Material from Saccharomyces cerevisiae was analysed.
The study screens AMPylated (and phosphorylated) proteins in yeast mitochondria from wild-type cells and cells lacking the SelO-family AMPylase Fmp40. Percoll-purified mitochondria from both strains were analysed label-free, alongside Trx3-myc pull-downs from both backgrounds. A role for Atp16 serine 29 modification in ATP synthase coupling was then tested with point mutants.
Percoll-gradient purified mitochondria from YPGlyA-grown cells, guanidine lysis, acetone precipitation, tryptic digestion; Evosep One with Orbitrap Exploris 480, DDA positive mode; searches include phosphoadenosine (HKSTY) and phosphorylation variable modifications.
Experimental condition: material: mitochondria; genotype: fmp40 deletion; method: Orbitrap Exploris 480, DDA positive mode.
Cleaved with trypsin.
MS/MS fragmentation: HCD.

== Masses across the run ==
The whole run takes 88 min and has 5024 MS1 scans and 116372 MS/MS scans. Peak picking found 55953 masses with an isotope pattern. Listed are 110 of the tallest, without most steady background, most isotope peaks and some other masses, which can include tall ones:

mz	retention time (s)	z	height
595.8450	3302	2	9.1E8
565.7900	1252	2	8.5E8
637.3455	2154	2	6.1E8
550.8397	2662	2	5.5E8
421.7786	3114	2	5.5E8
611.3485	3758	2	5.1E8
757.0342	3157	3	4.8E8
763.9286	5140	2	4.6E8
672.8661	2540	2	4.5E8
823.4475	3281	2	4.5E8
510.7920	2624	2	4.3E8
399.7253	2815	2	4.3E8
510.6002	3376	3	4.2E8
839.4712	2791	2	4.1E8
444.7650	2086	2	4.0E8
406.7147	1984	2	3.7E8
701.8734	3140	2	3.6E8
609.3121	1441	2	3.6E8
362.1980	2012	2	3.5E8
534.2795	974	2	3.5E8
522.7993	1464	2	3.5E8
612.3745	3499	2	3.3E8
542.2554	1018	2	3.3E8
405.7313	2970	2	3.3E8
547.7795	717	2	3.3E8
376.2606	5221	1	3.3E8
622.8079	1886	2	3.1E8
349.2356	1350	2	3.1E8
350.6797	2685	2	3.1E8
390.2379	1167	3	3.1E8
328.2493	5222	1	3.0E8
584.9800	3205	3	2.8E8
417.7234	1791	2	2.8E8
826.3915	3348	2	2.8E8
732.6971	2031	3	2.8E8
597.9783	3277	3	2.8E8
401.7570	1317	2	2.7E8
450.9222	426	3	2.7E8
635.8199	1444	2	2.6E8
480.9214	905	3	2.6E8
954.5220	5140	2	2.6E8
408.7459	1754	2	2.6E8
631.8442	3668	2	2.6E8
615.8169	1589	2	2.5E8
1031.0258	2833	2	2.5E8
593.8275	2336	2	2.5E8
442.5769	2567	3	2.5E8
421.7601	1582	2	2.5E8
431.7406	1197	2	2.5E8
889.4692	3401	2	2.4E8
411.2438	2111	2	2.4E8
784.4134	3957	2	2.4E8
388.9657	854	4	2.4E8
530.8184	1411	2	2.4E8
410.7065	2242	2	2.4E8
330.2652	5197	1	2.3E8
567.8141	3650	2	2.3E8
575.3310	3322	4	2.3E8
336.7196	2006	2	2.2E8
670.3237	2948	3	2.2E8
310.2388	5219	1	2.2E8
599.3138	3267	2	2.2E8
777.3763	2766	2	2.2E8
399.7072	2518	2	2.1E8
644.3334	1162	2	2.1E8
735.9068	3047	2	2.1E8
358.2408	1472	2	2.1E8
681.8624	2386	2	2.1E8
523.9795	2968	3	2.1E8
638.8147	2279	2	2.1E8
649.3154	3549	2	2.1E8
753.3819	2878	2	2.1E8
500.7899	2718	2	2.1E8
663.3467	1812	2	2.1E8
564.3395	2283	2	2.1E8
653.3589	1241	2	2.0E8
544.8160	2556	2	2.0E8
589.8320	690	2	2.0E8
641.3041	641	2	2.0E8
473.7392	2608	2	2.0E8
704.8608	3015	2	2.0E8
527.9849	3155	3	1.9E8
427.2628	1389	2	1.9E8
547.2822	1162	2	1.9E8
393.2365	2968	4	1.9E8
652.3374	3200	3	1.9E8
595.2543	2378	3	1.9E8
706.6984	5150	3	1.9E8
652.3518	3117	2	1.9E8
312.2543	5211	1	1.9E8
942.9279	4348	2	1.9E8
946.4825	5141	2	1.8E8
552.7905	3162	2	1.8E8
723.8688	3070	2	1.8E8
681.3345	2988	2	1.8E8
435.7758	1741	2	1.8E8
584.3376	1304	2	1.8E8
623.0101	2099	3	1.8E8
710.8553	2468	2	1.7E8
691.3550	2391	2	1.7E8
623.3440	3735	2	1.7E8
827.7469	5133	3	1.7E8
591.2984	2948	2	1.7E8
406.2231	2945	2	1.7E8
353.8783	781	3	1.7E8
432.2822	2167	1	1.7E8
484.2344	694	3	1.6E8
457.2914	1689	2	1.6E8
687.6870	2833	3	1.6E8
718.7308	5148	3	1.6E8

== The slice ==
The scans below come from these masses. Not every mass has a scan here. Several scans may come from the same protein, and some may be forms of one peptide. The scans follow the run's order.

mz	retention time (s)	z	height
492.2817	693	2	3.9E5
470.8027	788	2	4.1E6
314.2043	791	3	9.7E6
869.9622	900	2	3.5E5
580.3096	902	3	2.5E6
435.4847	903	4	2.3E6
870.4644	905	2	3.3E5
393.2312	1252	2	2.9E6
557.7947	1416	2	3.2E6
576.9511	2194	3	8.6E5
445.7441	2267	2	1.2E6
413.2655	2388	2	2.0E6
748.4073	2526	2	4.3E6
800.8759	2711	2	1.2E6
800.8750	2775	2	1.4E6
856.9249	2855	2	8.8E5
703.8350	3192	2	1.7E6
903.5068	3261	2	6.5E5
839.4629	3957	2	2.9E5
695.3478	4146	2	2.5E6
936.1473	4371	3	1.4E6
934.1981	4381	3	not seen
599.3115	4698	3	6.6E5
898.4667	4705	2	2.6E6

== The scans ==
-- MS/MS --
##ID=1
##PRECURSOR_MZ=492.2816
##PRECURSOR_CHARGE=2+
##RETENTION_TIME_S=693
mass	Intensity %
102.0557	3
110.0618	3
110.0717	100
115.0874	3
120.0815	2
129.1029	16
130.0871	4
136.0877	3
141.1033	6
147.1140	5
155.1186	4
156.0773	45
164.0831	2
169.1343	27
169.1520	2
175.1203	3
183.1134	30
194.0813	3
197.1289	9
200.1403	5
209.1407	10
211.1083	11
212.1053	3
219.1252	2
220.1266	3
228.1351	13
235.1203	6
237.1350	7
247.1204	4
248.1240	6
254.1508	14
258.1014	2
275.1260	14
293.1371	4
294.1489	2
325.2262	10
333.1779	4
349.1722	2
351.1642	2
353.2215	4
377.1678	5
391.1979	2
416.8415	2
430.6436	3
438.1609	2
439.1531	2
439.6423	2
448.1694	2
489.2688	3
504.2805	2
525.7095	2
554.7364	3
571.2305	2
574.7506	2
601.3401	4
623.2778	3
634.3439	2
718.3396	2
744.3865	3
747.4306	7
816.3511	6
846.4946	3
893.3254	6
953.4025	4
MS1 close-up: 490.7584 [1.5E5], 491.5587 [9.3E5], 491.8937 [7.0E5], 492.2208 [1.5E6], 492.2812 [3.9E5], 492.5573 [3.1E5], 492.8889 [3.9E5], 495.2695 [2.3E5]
Match: HVLTSIGEK - confident, 99%
Source protein: Calmodulin (CMD1, P06787)
What each peak is: 147.11 y1 | 333.18 y3 | 634.34 y6 | 747.43 y7 | 846.49 y8 | 237.14 b2 | 129.10 y1-H2O | 130.09 y1-NH3 | 219.13 b2-H2O | 209.14 a2 | 102.06 immonium E | 110.07 immonium H

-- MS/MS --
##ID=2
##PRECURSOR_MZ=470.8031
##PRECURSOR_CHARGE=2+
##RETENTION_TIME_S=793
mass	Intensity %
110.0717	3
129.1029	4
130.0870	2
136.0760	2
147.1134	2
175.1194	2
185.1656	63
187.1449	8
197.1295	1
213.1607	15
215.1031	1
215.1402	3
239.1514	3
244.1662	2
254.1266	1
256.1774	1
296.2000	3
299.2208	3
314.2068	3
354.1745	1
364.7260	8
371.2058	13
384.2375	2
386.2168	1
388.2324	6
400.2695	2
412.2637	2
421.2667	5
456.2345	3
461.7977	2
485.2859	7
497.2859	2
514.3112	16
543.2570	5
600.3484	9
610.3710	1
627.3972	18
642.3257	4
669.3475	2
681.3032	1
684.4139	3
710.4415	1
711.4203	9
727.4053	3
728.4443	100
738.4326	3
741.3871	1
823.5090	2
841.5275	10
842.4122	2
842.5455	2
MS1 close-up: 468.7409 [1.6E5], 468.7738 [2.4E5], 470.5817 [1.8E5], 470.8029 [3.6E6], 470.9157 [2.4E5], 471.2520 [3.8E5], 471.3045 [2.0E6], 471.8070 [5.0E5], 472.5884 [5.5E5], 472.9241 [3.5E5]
Match: VITLNRPK - confident, 99%
Source protein: Small ribosomal subunit protein mS47 (EHD3, P28817)
What each peak is: 147.11 y1 | 244.17 y2 | 400.27 y3 | 514.31 y4 | 627.40 y5 | 728.44 y6 | 364.73 y6^2 | 841.53 y7 | 421.27 y7^2 | 213.16 b2 | 314.21 b3 | 129.10 y1-H2O | 130.09 y1-NH3 | 497.29 y4-NH3 | 610.37 y5-NH3 | 710.44 y6-H2O | 711.42 y6-NH3 | 823.51 y7-H2O | 412.26 y7-H2O^2 | 296.20 b3-H2O | 185.17 a2 | 461.80 precursor-H2O^2 | 187.14 int IT-CO | 197.13 int IT-H2O | 215.14 int IT | 384.24 int LNR | 485.29 int TLNR

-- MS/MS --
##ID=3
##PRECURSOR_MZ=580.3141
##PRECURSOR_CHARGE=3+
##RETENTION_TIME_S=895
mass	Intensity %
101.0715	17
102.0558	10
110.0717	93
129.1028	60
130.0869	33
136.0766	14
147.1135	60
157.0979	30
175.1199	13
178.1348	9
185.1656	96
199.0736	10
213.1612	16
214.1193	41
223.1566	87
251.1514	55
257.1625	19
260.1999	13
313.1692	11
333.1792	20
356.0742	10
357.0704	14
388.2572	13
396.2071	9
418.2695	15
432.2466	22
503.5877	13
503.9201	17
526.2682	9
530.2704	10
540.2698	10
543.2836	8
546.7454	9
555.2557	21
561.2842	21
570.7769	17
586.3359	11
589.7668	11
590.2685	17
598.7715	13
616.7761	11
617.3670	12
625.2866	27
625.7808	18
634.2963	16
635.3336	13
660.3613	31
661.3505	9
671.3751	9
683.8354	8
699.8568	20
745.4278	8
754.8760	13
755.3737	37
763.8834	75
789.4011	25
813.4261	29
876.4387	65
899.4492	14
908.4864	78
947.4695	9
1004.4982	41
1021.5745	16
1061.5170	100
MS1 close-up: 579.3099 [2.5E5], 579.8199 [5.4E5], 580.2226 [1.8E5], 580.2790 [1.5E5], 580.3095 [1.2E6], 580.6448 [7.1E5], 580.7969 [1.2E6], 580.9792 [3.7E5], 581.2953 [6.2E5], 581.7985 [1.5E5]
Match: LVQENSRDHIESAIK - probable, 90%
Source protein: Small ribosomal subunit protein mS47 (EHD3, P28817)
What each peak is: 147.11 y1 | 260.20 y2 | 418.27 y4 | 635.33 y11^2 | 699.86 y12^2 | 763.88 y13^2 | 813.43 y14^2 | 213.16 b2 | 540.27 b9^2 | 129.10 y1-H2O | 130.09 y1-NH3 | 754.88 y13-H2O^2 | 755.37 y13-NH3^2 | 1061.52 b9-H2O | 185.17 a2 | 101.07 immonium Q | 102.06 immonium E | 110.07 immonium H

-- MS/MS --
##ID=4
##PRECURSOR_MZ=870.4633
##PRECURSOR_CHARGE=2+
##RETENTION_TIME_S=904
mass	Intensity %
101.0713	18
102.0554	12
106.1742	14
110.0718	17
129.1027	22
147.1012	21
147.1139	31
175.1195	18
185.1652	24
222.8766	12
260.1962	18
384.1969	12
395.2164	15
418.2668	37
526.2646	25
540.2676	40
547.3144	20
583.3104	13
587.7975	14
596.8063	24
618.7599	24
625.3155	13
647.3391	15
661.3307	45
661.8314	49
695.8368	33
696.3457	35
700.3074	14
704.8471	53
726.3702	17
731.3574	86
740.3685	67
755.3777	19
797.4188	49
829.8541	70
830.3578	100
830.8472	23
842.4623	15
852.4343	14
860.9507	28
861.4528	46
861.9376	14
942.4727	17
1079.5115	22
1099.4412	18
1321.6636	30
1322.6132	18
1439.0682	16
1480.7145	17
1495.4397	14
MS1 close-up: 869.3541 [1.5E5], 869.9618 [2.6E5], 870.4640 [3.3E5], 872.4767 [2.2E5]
Match: LVQENSRDHIESAIK selected as M+1 - confident, 99%
Source protein: Small ribosomal subunit protein mS47 (EHD3, P28817)
What each peak is: 147.11 y1 | 260.20 y2 | 418.27 y4 | 547.31 y5 | 942.47 b8 | 1079.51 b9 | 540.27 b9^2 | 596.81 b10^2 | 1321.66 b11 | 661.33 b11^2 | 704.85 b12^2 | 740.37 b13^2 | 129.10 y1-H2O | 755.38 y13-NH3^2 | 587.80 b10-H2O^2 | 695.84 b12-H2O^2 | 731.36 b13-H2O^2 | 185.17 a2 | 860.95 precursor-H2O^2 | 861.45 precursor-NH3^2 | 101.07 immonium Q | 102.06 immonium E | 110.07 immonium H | 661.83 b11^2 M+1

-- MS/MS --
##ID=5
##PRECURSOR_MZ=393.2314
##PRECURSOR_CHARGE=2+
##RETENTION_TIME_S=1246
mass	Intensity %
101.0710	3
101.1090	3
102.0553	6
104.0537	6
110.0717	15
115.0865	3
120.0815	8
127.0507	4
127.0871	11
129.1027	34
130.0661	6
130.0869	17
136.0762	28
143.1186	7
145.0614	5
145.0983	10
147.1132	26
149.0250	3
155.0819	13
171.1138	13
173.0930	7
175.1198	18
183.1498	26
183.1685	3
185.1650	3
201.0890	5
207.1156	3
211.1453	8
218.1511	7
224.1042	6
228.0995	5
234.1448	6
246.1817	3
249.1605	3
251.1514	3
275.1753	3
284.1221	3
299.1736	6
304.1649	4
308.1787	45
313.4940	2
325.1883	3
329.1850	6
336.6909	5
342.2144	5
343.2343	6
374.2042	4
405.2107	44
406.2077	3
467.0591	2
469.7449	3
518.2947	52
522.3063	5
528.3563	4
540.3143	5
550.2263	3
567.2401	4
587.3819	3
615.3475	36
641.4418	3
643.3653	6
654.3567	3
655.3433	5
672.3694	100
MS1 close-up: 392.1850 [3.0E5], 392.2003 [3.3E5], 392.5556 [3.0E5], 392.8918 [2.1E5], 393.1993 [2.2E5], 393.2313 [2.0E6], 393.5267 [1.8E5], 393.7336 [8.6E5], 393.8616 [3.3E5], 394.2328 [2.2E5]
Match: IGPLTER - confident, 99%
Source protein: tRNA N6-adenosine threonylcarbamoyltransferase, mitochondrial (QRI7, P43122)
What each peak is: 175.12 y1 | 304.16 y2 | 405.21 y3 | 518.29 y4 | 615.35 y5 | 308.18 y5^2 | 672.37 y6 | 336.69 y6^2 | 171.11 b2 | 299.17 y5-H2O^2 | 654.36 y6-H2O | 655.34 y6-NH3 | 143.12 a2 | 127.09 int GP-CO | 155.08 int GP | 183.15 int PL-CO | 211.15 int PL | 102.06 immonium E

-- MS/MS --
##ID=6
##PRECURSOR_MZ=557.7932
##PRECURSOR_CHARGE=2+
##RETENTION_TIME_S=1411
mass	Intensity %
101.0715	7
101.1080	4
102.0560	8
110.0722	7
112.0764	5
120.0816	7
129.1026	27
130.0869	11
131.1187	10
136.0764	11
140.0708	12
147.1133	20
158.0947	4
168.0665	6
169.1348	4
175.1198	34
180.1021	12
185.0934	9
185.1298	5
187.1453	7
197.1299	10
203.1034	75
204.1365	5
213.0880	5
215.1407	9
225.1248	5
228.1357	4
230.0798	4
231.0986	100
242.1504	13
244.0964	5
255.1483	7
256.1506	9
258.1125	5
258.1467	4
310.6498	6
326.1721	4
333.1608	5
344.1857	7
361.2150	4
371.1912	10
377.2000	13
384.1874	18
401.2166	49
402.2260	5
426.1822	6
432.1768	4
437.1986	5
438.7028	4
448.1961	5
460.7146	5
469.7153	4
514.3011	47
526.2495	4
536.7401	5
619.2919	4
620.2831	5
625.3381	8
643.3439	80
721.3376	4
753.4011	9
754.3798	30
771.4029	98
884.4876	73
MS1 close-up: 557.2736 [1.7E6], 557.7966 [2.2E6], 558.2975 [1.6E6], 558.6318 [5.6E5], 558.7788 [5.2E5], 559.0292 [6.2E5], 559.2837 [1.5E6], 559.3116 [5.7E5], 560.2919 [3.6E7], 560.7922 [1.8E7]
Match: TEIQELPER - confident, 99%
Source protein: tRNA N6-adenosine threonylcarbamoyltransferase, mitochondrial (QRI7, P43122)
What each peak is: 175.12 y1 | 401.22 y3 | 514.30 y4 | 643.34 y5 | 771.40 y6 | 884.49 y7 | 231.10 b2 | 344.19 b3 | 158.09 y1-NH3 | 384.19 y3-NH3 | 625.34 y5-H2O | 754.38 y6-NH3 | 377.20 y6-H2O^2 | 213.09 b2-H2O | 326.17 b3-H2O | 203.10 a2 | 242.15 int IQ | 371.19 int EIQ | 101.07 immonium Q | 102.06 immonium E

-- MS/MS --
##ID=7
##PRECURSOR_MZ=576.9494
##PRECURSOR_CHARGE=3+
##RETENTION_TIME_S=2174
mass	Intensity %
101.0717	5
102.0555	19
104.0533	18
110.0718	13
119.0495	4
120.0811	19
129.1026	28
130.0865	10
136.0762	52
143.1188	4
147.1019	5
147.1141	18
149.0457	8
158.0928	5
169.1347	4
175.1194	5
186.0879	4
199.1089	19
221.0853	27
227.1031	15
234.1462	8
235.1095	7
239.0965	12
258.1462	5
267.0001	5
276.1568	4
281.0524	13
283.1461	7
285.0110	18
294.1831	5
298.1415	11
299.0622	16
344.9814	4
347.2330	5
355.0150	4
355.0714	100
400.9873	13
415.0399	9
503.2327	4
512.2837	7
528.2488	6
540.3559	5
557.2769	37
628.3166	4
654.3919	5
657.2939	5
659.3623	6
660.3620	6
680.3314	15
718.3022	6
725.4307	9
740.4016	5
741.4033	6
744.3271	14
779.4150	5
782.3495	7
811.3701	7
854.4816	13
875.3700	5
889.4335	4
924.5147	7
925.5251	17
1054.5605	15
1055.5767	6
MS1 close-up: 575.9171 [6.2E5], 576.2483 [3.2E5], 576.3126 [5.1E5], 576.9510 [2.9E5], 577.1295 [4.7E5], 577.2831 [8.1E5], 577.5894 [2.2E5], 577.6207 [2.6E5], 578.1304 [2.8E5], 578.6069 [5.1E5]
Match: KLNALNAEMSESM(ox)FK - confident, 99%
Source protein: Small ribosomal subunit protein mS47 (EHD3, P28817)
What each peak is: 147.11 y1 | 294.18 y2 | 528.25 y4 | 657.29 y5 | 744.33 y6 | 875.37 y7 | 540.36 b5 | 654.39 b6 | 725.43 b7 | 854.48 b8 | 129.10 y1-H2O | 130.09 y1-NH3 | 680.33 y6-CH4SO | 811.37 y7-CH4SO | 1054.56 b10-H2O | 102.06 immonium E | 104.05 immonium M | 120.08 immonium F

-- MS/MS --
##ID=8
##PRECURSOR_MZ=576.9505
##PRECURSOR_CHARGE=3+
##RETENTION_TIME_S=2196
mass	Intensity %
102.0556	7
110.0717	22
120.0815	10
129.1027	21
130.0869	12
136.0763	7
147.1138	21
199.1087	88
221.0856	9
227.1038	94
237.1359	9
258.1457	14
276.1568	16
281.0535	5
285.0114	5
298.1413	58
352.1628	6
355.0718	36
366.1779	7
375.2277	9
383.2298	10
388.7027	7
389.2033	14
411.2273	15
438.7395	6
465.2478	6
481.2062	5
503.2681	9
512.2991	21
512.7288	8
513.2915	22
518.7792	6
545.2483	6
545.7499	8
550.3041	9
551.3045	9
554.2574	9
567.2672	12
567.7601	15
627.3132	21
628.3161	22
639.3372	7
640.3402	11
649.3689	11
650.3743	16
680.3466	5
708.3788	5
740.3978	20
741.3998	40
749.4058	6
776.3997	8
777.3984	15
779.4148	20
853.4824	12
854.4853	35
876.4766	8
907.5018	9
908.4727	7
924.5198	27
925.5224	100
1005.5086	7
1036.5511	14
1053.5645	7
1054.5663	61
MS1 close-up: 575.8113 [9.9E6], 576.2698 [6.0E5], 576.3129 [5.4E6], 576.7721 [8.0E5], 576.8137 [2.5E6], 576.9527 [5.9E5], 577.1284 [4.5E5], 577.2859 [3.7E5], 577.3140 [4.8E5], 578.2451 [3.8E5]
Match: KLNALNAEM(ox)SESMFK - unlikely, 35%; or KLNALNAEMSESM(ox)FK - unlikely, 25%
Source protein: Small ribosomal subunit protein mS47 (EHD3, P28817), if the peptide is right
What each peak is under the best match: 147.11 y1 | 854.49 b8 | 129.10 y1-H2O | 130.09 y1-NH3 | 102.06 immonium E | 120.08 immonium F

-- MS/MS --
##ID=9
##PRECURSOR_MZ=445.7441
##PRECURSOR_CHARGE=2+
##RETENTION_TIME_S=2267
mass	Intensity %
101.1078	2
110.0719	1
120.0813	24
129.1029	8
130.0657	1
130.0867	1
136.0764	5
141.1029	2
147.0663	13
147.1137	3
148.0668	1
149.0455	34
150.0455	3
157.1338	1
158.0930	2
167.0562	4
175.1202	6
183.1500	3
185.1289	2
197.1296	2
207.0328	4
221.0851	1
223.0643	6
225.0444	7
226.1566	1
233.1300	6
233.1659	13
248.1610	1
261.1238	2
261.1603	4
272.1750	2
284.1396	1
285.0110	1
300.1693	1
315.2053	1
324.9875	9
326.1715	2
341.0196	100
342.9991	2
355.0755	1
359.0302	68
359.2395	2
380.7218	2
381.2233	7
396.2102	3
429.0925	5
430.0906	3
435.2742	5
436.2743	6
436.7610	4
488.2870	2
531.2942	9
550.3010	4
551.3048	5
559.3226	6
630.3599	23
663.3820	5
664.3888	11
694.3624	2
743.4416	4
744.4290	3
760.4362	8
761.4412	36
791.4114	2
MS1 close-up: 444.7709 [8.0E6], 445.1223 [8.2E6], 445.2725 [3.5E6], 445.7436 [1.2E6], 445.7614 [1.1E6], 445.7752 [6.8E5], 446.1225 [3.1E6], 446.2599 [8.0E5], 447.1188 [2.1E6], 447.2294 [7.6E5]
Match: VPYPWTK - probable, 90%
Source protein: Small ribosomal subunit protein mS47 (EHD3, P28817)
What each peak is: 147.11 y1 | 248.16 y2 | 531.29 y4 | 694.36 y5 | 791.41 y6 | 396.21 y6^2 | 197.13 b2 | 129.10 y1-H2O | 130.09 y1-NH3 | 101.11 immonium K | 136.08 immonium Y
Probably co-isolated: KPLDFLR/2 at m/z 444.77, with 175.12 y1 | 226.16 b2 | 435.27 y3 | 550.30 y4 | 663.38 y5 | 760.44 y6

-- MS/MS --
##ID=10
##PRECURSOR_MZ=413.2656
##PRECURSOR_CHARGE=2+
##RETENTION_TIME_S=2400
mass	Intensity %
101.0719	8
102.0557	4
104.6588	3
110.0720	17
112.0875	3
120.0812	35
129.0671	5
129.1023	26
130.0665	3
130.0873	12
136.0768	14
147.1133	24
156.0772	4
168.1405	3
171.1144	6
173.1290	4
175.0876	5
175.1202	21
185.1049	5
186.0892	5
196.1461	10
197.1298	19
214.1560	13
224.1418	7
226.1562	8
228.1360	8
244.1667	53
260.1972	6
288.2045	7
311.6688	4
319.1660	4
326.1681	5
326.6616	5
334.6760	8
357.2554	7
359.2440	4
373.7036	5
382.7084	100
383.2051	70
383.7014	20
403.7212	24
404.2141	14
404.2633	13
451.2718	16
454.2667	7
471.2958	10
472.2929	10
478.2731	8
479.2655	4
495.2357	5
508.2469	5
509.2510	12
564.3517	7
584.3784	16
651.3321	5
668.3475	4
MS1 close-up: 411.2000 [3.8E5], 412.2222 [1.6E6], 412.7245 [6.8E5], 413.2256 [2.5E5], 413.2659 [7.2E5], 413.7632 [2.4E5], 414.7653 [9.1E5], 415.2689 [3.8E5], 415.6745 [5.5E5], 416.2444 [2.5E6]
Match: QLLNLPK - confident, 99%
Source protein: Peptide methionine sulfoxide reductase 2 (MXR2, P25566)
What each peak is: 147.11 y1 | 244.17 y2 | 357.26 y3 | 471.30 y4 | 584.38 y5 | 129.10 y1-H2O | 130.09 y1-NH3 | 226.16 y2-H2O | 454.27 y4-NH3 | 224.14 b2-H2O | 451.27 b4-H2O | 564.35 b5-H2O | 101.07 a1 | 214.16 a2 | 404.26 precursor-H2O^2

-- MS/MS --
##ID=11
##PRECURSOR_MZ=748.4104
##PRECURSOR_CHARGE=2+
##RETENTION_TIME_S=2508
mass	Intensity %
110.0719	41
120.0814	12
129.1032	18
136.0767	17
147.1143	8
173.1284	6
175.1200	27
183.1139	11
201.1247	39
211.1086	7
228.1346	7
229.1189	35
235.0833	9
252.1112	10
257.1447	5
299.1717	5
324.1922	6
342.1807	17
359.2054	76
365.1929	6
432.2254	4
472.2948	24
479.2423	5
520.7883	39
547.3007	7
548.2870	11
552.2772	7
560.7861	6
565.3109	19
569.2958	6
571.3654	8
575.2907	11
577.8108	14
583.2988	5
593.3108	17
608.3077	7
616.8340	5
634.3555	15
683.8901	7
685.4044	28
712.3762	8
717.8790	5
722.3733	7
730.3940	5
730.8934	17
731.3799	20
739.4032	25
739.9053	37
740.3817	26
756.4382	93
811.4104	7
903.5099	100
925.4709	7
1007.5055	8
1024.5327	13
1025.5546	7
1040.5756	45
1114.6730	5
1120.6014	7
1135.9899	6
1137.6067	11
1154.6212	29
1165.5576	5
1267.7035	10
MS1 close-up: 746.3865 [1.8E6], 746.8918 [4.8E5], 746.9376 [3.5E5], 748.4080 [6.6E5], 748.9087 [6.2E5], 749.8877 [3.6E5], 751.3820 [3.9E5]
Match: EVLNHFANVIPSR - confident, 99%
Source protein: Small ribosomal subunit protein mS47 (EHD3, P28817)
What each peak is: 175.12 y1 | 359.21 y3 | 472.29 y4 | 571.37 y5 | 685.40 y6 | 756.44 y7 | 903.51 y8 | 1040.58 y9 | 520.79 y9^2 | 1154.62 y10 | 577.81 y10^2 | 1267.70 y11 | 634.36 y11^2 | 683.89 y12^2 | 229.12 b2 | 593.31 b5 | 740.38 b6 | 811.41 b7 | 925.47 b8 | 1024.53 b9 | 1137.61 b10 | 342.18 y3-NH3 | 569.30 y10-NH3^2 | 211.11 b2-H2O | 324.19 b3-H2O | 575.29 b5-H2O | 722.37 b6-H2O | 1007.51 b9-NH3 | 1120.60 b10-NH3 | 560.79 b10-NH3^2 | 201.12 a2 | 565.31 a5 | 739.40 precursor-H2O^2 | 739.91 precursor-NH3^2 | 228.13 int LN | 252.11 int NH | 432.23 int FANV | 110.07 immonium H | 120.08 immonium F

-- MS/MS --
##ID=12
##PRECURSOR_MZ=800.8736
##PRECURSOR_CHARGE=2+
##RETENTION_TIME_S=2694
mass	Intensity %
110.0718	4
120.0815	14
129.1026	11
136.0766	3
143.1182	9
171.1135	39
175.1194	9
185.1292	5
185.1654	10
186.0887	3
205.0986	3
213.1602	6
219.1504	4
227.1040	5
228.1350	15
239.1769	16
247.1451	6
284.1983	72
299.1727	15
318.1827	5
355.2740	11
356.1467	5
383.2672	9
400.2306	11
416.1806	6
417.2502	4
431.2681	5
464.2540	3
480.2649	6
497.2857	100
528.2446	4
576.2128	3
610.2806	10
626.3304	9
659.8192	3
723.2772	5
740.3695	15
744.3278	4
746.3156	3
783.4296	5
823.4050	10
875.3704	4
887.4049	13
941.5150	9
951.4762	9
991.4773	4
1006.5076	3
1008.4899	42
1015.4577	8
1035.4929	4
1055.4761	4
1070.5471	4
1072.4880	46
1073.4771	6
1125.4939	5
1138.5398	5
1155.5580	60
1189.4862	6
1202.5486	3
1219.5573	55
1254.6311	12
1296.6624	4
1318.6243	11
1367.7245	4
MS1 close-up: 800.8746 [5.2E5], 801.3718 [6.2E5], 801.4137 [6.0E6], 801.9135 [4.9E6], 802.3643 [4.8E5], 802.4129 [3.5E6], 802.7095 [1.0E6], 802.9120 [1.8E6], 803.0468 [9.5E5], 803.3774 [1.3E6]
Compared with scan 7, the neutral mass is about 128.09 Da lighter. Recurring here: scan 7's y4, y6 and y7.
Match: LNALNAEMSESM(ox)FK - probable, 90%
Source protein: Small ribosomal subunit protein mS47 (EHD3, P28817)
What each peak is: 528.24 y4 | 744.33 y6 | 875.37 y7 | 1189.49 y10 | 228.14 b2 | 299.17 b3 | 1073.48 b10 | 129.10 y1-H2O | 464.25 y4-CH4SO | 1125.49 y10-CH4SO | 1055.48 b10-H2O | 120.08 immonium F

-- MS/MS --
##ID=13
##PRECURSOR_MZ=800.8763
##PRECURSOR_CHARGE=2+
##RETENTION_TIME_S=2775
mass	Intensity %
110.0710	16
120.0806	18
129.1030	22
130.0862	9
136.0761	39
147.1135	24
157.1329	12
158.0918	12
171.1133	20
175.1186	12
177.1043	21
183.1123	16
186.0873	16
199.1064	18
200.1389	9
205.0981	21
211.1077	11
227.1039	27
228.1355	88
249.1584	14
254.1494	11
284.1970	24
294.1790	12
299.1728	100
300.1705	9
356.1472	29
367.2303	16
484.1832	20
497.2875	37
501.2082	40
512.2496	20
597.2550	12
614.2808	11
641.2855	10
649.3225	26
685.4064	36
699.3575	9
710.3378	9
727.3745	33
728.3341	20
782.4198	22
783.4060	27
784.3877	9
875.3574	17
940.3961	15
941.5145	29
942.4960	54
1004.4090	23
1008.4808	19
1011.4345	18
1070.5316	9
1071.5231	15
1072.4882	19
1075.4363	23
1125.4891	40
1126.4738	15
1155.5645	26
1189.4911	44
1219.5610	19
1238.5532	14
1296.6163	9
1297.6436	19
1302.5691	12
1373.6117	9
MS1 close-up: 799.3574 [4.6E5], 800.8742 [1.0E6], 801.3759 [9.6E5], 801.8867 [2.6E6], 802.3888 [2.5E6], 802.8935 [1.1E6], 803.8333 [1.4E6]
Same precursor as scan 12. A modification may sit on another residue here, which would move the fragments between the two sites. Shared peaks include scan 12's b2, b3, y7 and y10.
Match: LNALNAEM(ox)SESMFK - confident, 99%
Source protein: Small ribosomal subunit protein mS47 (EHD3, P28817)
What each peak is: 147.11 y1 | 294.18 y2 | 512.25 y4 | 641.29 y5 | 728.33 y6 | 875.36 y7 | 1004.41 y8 | 1075.44 y9 | 1189.49 y10 | 1302.57 y11 | 1373.61 y12 | 228.14 b2 | 299.17 b3 | 129.10 y1-H2O | 130.09 y1-NH3 | 1125.49 y10-CH4SO | 211.11 b2-NH3 | 200.14 a2 | 120.08 immonium F

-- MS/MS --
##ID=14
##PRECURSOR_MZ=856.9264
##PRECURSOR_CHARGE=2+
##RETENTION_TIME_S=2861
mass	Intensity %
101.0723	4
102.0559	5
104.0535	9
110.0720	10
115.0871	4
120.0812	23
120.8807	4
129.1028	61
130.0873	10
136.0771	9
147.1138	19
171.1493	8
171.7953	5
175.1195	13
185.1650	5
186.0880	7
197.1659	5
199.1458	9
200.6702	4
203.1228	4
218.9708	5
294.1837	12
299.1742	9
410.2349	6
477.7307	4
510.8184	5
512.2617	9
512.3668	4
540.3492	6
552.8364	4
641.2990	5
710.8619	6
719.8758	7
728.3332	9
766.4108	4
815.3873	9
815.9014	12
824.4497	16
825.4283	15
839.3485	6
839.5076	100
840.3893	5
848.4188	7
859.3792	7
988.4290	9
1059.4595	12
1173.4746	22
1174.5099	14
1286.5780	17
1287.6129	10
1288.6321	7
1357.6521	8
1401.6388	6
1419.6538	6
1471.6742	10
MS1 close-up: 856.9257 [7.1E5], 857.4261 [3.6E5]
Compared with scan 7, this peptide measures about 15.99 Da lighter. Recurring here: that scan's b5, y1 and y2. Moved by the same mass: scan 7's y4 to 512.26, y5 to 641.30, y6 to 728.33, y7 to 859.38.
Match: KLNALNAEMSESMFK - confident, 99%
Source protein: Small ribosomal subunit protein mS47 (EHD3, P28817)
What each peak is: 147.11 y1 | 294.18 y2 | 512.26 y4 | 641.30 y5 | 728.33 y6 | 859.38 y7 | 988.43 y8 | 1059.46 y9 | 1173.47 y10 | 1286.58 y11 | 1471.67 y13 | 540.35 b5 | 1288.63 b12 | 1419.65 b13 | 129.10 y1-H2O | 130.09 y1-NH3 | 410.23 b4-NH3 | 1401.64 b13-H2O | 848.42 precursor-NH3^2 | 299.17 int LNA | 102.06 immonium E | 104.05 immonium M | 120.08 immonium F

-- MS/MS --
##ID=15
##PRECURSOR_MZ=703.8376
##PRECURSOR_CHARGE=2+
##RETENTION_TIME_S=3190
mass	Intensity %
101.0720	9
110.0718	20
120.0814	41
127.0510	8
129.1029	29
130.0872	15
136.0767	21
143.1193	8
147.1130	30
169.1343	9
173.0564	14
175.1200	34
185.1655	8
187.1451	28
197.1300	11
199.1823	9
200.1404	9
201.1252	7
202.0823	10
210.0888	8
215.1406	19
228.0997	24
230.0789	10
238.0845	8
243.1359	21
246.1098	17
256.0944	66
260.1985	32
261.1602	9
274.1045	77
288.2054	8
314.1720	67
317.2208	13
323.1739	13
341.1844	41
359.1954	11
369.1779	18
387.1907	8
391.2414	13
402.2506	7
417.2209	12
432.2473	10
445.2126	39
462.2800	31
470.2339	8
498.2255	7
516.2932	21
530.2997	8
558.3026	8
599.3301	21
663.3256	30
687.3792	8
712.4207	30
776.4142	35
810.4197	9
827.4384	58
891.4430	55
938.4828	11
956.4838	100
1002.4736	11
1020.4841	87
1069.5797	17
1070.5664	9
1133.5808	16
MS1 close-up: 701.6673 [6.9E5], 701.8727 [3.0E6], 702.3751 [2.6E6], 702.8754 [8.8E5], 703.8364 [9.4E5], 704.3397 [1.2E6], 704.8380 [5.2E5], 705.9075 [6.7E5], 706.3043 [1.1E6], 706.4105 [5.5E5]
Match: N(deam)GTIEDIM(ox)NNLR - confident, 99%
Source protein: Small ribosomal subunit protein mS47 (EHD3, P28817)
What each peak is: 175.12 y1 | 288.21 y2 | 402.25 y3 | 516.29 y4 | 663.33 y5 | 776.41 y6 | 891.44 y7 | 1020.48 y8 | 1133.58 y9 | 173.06 b2 | 274.10 b3 | 387.19 b4 | 599.33 y5-CH4SO | 712.42 y6-CH4SO | 827.44 y7-CH4SO | 956.48 y8-CH4SO | 1002.47 y8-H2O | 256.09 b3-H2O | 369.18 b4-H2O | 498.23 b5-H2O | 246.11 a3 | 359.20 a4

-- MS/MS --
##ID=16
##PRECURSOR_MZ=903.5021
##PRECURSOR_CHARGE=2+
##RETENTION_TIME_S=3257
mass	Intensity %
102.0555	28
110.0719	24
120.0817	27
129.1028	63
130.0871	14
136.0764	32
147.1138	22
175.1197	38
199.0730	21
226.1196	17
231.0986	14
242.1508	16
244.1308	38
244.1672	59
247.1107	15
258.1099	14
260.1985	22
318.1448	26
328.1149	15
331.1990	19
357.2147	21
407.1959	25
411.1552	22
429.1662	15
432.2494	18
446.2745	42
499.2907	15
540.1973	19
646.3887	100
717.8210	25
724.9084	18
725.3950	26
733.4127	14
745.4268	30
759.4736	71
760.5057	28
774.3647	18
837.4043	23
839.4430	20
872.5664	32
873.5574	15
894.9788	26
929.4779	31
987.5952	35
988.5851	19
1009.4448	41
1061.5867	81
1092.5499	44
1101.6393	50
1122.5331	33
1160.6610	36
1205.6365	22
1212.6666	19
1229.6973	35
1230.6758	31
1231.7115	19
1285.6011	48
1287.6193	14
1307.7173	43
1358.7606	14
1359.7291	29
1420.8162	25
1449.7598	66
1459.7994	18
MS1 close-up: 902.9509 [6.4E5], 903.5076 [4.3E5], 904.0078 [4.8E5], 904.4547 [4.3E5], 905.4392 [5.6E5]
Match: KEQLFVSQLTSITSPK - probable, 90%
Source protein: Small ribosomal subunit protein mS47 (EHD3, P28817)
What each peak is: 147.11 y1 | 244.17 y2 | 331.20 y3 | 432.25 y4 | 733.41 y7 | 1061.59 y10 | 1160.66 y11 | 1307.72 y12 | 1420.82 y13 | 499.29 b4 | 745.43 b6 | 129.10 y1-H2O | 130.09 y1-NH3 | 102.06 immonium E | 120.08 immonium F

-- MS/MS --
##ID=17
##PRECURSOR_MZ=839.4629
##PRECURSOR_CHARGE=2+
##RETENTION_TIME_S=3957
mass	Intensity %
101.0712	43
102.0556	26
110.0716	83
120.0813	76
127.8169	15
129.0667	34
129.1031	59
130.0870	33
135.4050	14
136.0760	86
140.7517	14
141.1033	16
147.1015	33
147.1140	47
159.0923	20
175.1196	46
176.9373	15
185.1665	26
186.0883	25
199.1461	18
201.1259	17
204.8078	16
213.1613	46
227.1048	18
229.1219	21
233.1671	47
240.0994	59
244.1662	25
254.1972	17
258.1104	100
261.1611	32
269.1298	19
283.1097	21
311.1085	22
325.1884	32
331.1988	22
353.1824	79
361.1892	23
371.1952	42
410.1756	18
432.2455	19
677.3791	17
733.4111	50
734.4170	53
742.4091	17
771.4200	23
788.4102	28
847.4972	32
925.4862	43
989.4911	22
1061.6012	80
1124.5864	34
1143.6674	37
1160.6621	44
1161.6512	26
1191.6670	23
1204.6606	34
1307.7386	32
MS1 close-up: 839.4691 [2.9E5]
Relative to scan 16, the neutral mass is about 128.08 Da lighter. Recurring here: scan 16's y1, y2, y3, y4, y7, y10, y11 and y12.
Match: EQLFVSQLTSITSPK - confident, 99%
Source protein: Small ribosomal subunit protein mS47 (EHD3, P28817)
What each peak is: 147.11 y1 | 244.17 y2 | 331.20 y3 | 432.25 y4 | 733.41 y7 | 1061.60 y10 | 1160.66 y11 | 1307.74 y12 | 258.11 b2 | 371.20 b3 | 129.10 y1-H2O | 130.09 y1-NH3 | 240.10 b2-H2O | 353.18 b3-H2O | 102.06 a1 | 101.07 immonium Q | 120.08 immonium F

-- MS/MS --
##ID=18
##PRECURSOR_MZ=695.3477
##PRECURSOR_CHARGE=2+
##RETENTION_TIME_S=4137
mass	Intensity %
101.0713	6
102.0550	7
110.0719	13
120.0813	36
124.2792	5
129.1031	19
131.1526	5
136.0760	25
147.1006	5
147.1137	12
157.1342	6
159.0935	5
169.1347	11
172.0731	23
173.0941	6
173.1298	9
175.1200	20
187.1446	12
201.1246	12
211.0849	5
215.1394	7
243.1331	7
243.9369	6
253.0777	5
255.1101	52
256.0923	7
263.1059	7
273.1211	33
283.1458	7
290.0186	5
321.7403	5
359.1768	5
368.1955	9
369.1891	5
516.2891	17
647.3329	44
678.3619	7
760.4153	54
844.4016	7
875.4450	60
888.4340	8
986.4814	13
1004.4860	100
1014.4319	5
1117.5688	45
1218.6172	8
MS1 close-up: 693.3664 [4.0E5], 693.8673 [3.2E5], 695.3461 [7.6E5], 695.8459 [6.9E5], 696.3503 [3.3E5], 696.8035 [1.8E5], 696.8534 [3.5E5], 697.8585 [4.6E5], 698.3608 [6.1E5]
Match: NGTIEDIMNNLR - confident, 99%
Source protein: Small ribosomal subunit protein mS47 (EHD3, P28817)
What each peak is: 175.12 y1 | 516.29 y4 | 647.33 y5 | 760.42 y6 | 875.45 y7 | 1004.49 y8 | 1117.57 y9 | 1218.62 y10 | 172.07 b2 | 273.12 b3 | 986.48 y8-H2O | 255.11 b3-H2O | 256.09 b3-NH3 | 368.20 b4-H2O | 187.14 int TI-CO | 215.14 int TI | 243.13 int IE | 359.18 int IMN | 102.06 immonium E

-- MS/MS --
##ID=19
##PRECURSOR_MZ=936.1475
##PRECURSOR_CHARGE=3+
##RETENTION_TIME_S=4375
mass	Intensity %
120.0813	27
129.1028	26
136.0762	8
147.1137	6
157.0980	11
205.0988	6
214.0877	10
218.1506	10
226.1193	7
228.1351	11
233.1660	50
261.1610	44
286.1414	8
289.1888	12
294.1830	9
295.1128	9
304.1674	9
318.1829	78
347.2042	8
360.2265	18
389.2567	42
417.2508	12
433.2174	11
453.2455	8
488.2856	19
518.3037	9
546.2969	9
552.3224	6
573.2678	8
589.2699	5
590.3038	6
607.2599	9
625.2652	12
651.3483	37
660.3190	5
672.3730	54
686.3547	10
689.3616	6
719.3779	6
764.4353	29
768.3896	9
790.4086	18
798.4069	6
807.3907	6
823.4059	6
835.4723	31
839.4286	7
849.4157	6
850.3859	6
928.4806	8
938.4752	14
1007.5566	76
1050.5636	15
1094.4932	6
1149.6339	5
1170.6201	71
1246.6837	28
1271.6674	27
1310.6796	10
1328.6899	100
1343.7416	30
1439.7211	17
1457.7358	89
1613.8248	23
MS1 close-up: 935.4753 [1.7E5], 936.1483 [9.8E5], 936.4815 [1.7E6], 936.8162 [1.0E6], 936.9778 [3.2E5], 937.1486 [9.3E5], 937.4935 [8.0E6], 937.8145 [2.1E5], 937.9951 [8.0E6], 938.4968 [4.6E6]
Match: FM(ox)TTQPQLNVTDAPPVLFTVQDTAR - probable, 90%
Source protein: Small ribosomal subunit protein mS47 (EHD3, P28817)
What each peak is: 347.20 y3 | 689.36 y6 | 790.41 y7 | 1050.56 y9 | 1149.63 y10 | 1246.68 y11 | 1343.74 y12 | 672.37 y12^2 | 295.11 b2 | 625.27 b5 | 850.39 b7 | 573.27 y5-NH3 | 1613.82 y15-NH3 | 607.26 b5-H2O | 120.08 immonium F

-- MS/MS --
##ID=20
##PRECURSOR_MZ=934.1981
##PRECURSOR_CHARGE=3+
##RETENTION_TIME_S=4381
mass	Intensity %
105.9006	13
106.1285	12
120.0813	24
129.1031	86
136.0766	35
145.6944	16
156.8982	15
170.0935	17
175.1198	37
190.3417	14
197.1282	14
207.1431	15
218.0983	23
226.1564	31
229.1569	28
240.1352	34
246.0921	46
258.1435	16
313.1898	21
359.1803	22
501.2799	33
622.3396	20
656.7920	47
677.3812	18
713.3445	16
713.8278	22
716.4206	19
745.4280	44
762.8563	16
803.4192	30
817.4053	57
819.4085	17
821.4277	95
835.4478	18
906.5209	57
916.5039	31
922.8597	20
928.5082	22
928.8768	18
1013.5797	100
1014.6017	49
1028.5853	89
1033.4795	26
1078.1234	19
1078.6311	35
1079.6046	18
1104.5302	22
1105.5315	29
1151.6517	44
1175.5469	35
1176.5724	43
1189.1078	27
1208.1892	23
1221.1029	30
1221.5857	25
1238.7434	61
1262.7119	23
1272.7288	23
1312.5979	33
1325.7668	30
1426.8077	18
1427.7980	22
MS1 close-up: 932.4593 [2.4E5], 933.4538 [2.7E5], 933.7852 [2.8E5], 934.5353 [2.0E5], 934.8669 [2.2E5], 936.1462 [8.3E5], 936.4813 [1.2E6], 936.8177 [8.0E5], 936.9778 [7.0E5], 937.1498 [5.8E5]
Relative to scan 16, the neutral mass is about 994.58 Da heavier. The peaks in common include scan 16's b6. Moved by the same mass: that scan's y2 to 1238.74 (y11 here), y3 to 1325.77 (y12 here), y4 to 1426.81 (y13 here).
Match: KEQLFVSQLTSITSPKPSLPMSLLR - probable, 90%
Source protein: Small ribosomal subunit protein mS47 (EHD3, P28817)
What each peak is: 175.12 y1 | 716.42 y6 | 1013.58 y9 | 1238.74 y11 | 1325.77 y12 | 1426.81 y13 | 1028.59 y19^2 | 1078.12 y20^2 | 1151.65 y21^2 | 1208.19 y22^2 | 258.14 b2 | 745.43 b6 | 240.14 b2-H2O | 622.34 b11-H2O^2 | 928.51 precursor-NH3^3 | 313.19 int SPK | 120.08 immonium F | 1078.63 y20^2 M+1

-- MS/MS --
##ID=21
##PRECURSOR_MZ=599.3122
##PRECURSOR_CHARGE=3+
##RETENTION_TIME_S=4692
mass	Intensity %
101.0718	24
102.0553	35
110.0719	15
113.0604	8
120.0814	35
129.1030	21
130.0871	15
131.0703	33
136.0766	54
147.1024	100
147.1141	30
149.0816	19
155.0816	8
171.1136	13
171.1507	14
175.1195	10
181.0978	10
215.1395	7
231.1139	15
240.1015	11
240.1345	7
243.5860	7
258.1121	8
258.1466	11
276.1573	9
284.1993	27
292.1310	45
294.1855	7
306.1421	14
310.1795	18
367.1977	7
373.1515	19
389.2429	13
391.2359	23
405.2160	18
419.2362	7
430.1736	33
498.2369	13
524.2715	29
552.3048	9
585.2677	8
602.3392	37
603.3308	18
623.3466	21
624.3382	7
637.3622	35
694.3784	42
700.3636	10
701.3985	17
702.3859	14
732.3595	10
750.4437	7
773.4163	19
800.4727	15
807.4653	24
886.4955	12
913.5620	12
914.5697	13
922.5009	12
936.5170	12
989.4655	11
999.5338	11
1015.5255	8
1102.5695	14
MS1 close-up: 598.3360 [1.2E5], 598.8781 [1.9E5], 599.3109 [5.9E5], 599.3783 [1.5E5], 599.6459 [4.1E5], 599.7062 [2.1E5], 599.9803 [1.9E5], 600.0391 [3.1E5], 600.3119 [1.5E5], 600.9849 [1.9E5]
Match: YQLPTEQEIAAYIEK - confident, 99%
Source protein: Small ribosomal subunit protein mS47 (EHD3, P28817)
What each peak is: 147.11 y1 | 276.16 y2 | 389.24 y3 | 552.30 y4 | 623.35 y5 | 694.38 y6 | 807.47 y7 | 936.52 y8 | 292.13 b2 | 405.22 b3 | 732.36 b6 | 989.47 b8 | 129.10 y1-H2O | 130.09 y1-NH3 | 258.15 y2-H2O | 524.27 y9-NH3^2 | 101.07 immonium Q | 102.06 immonium E | 136.08 immonium Y

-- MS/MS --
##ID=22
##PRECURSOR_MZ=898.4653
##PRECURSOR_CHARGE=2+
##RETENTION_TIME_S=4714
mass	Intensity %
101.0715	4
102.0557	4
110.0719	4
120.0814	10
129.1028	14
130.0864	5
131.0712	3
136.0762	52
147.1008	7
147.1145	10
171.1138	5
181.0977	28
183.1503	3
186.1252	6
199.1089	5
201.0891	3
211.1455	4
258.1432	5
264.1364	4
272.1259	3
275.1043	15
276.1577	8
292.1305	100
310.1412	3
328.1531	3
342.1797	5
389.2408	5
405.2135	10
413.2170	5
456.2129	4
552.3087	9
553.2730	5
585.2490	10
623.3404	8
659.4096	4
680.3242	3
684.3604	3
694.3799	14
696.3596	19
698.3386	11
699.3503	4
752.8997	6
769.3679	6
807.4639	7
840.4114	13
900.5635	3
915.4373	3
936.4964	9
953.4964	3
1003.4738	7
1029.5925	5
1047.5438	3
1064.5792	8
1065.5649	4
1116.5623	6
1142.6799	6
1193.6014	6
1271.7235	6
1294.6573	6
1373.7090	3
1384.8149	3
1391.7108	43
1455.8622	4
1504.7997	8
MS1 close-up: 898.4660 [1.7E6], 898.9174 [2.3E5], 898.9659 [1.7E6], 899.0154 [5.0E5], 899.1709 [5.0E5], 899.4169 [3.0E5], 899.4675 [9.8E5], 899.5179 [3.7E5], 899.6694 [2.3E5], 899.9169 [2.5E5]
Same neutral mass as scan 21, at another charge and at about the same time. Recurring here: scan 21's y1, y2, y3, y4, y5, y6, y7 and y8.
Match: YQLPTEQEIAAYIEK - confident, 99%
Source protein: Small ribosomal subunit protein mS47 (EHD3, P28817)
What each peak is: 147.11 y1 | 276.16 y2 | 389.24 y3 | 552.31 y4 | 623.34 y5 | 694.38 y6 | 807.46 y7 | 936.50 y8 | 1064.58 y9 | 1193.60 y10 | 1294.66 y11 | 1391.71 y12 | 696.36 y12^2 | 1504.80 y13 | 752.90 y13^2 | 292.13 b2 | 405.21 b3 | 129.10 y1-H2O | 130.09 y1-NH3 | 258.14 y2-H2O | 1047.54 y9-NH3 | 1373.71 y12-H2O | 275.10 b2-NH3 | 264.14 a2 | 171.11 int PT-CO | 181.10 int PT-H2O | 183.15 int LP-CO | 199.11 int PT | 211.15 int LP | 310.14 int PTE-H2O | 328.15 int PTE | 456.21 int PTEQ | 698.34 int PTEQEI | 101.07 immonium Q | 102.06 immonium E | 136.08 immonium Y

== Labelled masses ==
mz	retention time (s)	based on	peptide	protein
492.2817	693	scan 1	HVLTSIGEK	CMD1
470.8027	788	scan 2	VITLNRPK	EHD3
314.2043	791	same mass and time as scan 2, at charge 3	VITLNRPK	EHD3
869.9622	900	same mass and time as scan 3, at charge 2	LVQENSRDHIESAIK	EHD3
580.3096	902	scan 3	LVQENSRDHIESAIK	EHD3
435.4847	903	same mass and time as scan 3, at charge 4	LVQENSRDHIESAIK	EHD3
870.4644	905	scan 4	LVQENSRDHIESAIK selected as M+1	EHD3
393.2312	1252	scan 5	IGPLTER	QRI7
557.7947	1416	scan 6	TEIQELPER	QRI7
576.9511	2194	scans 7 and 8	KLNALNAEMSESM(ox)FK	EHD3
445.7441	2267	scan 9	VPYPWTK	EHD3
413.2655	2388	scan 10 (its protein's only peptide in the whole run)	QLLNLPK	MXR2 (rests on one peptide)
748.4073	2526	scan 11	EVLNHFANVIPSR	EHD3
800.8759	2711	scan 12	LNALNAEMSESM(ox)FK	EHD3
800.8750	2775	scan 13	LNALNAEM(ox)SESMFK	EHD3
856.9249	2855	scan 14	KLNALNAEMSESMFK	EHD3
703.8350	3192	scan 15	N(deam)GTIEDIM(ox)NNLR	EHD3
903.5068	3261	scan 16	KEQLFVSQLTSITSPK	EHD3
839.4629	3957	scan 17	EQLFVSQLTSITSPK	EHD3
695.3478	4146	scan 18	NGTIEDIMNNLR	EHD3
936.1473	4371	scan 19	FM(ox)TTQPQLNVTDAPPVLFTVQDTAR	EHD3
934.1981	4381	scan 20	KEQLFVSQLTSITSPKPSLPMSLLR	EHD3
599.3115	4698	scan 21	YQLPTEQEIAAYIEK	EHD3
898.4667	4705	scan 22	YQLPTEQEIAAYIEK	EHD3

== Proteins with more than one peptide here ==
- Scans 2, 3, 4, 7, 9, 11, 12, 13, 14, 15, 16, 17, 18, 19, 20, 21 and 22: 12 peptides of Small ribosomal subunit protein mS47 (EHD3, P28817). These scans cover residues 24-71, 294-305, 338-352, 385-416, 432-446 and 460-472 of its 500 residues. Scan 8 may belong here too.
- Scans 5 and 6: 2 peptides of tRNA N6-adenosine threonylcarbamoyltransferase, mitochondrial (QRI7, P43122). These scans cover residues 90-96 and 274-282 of its 407 residues.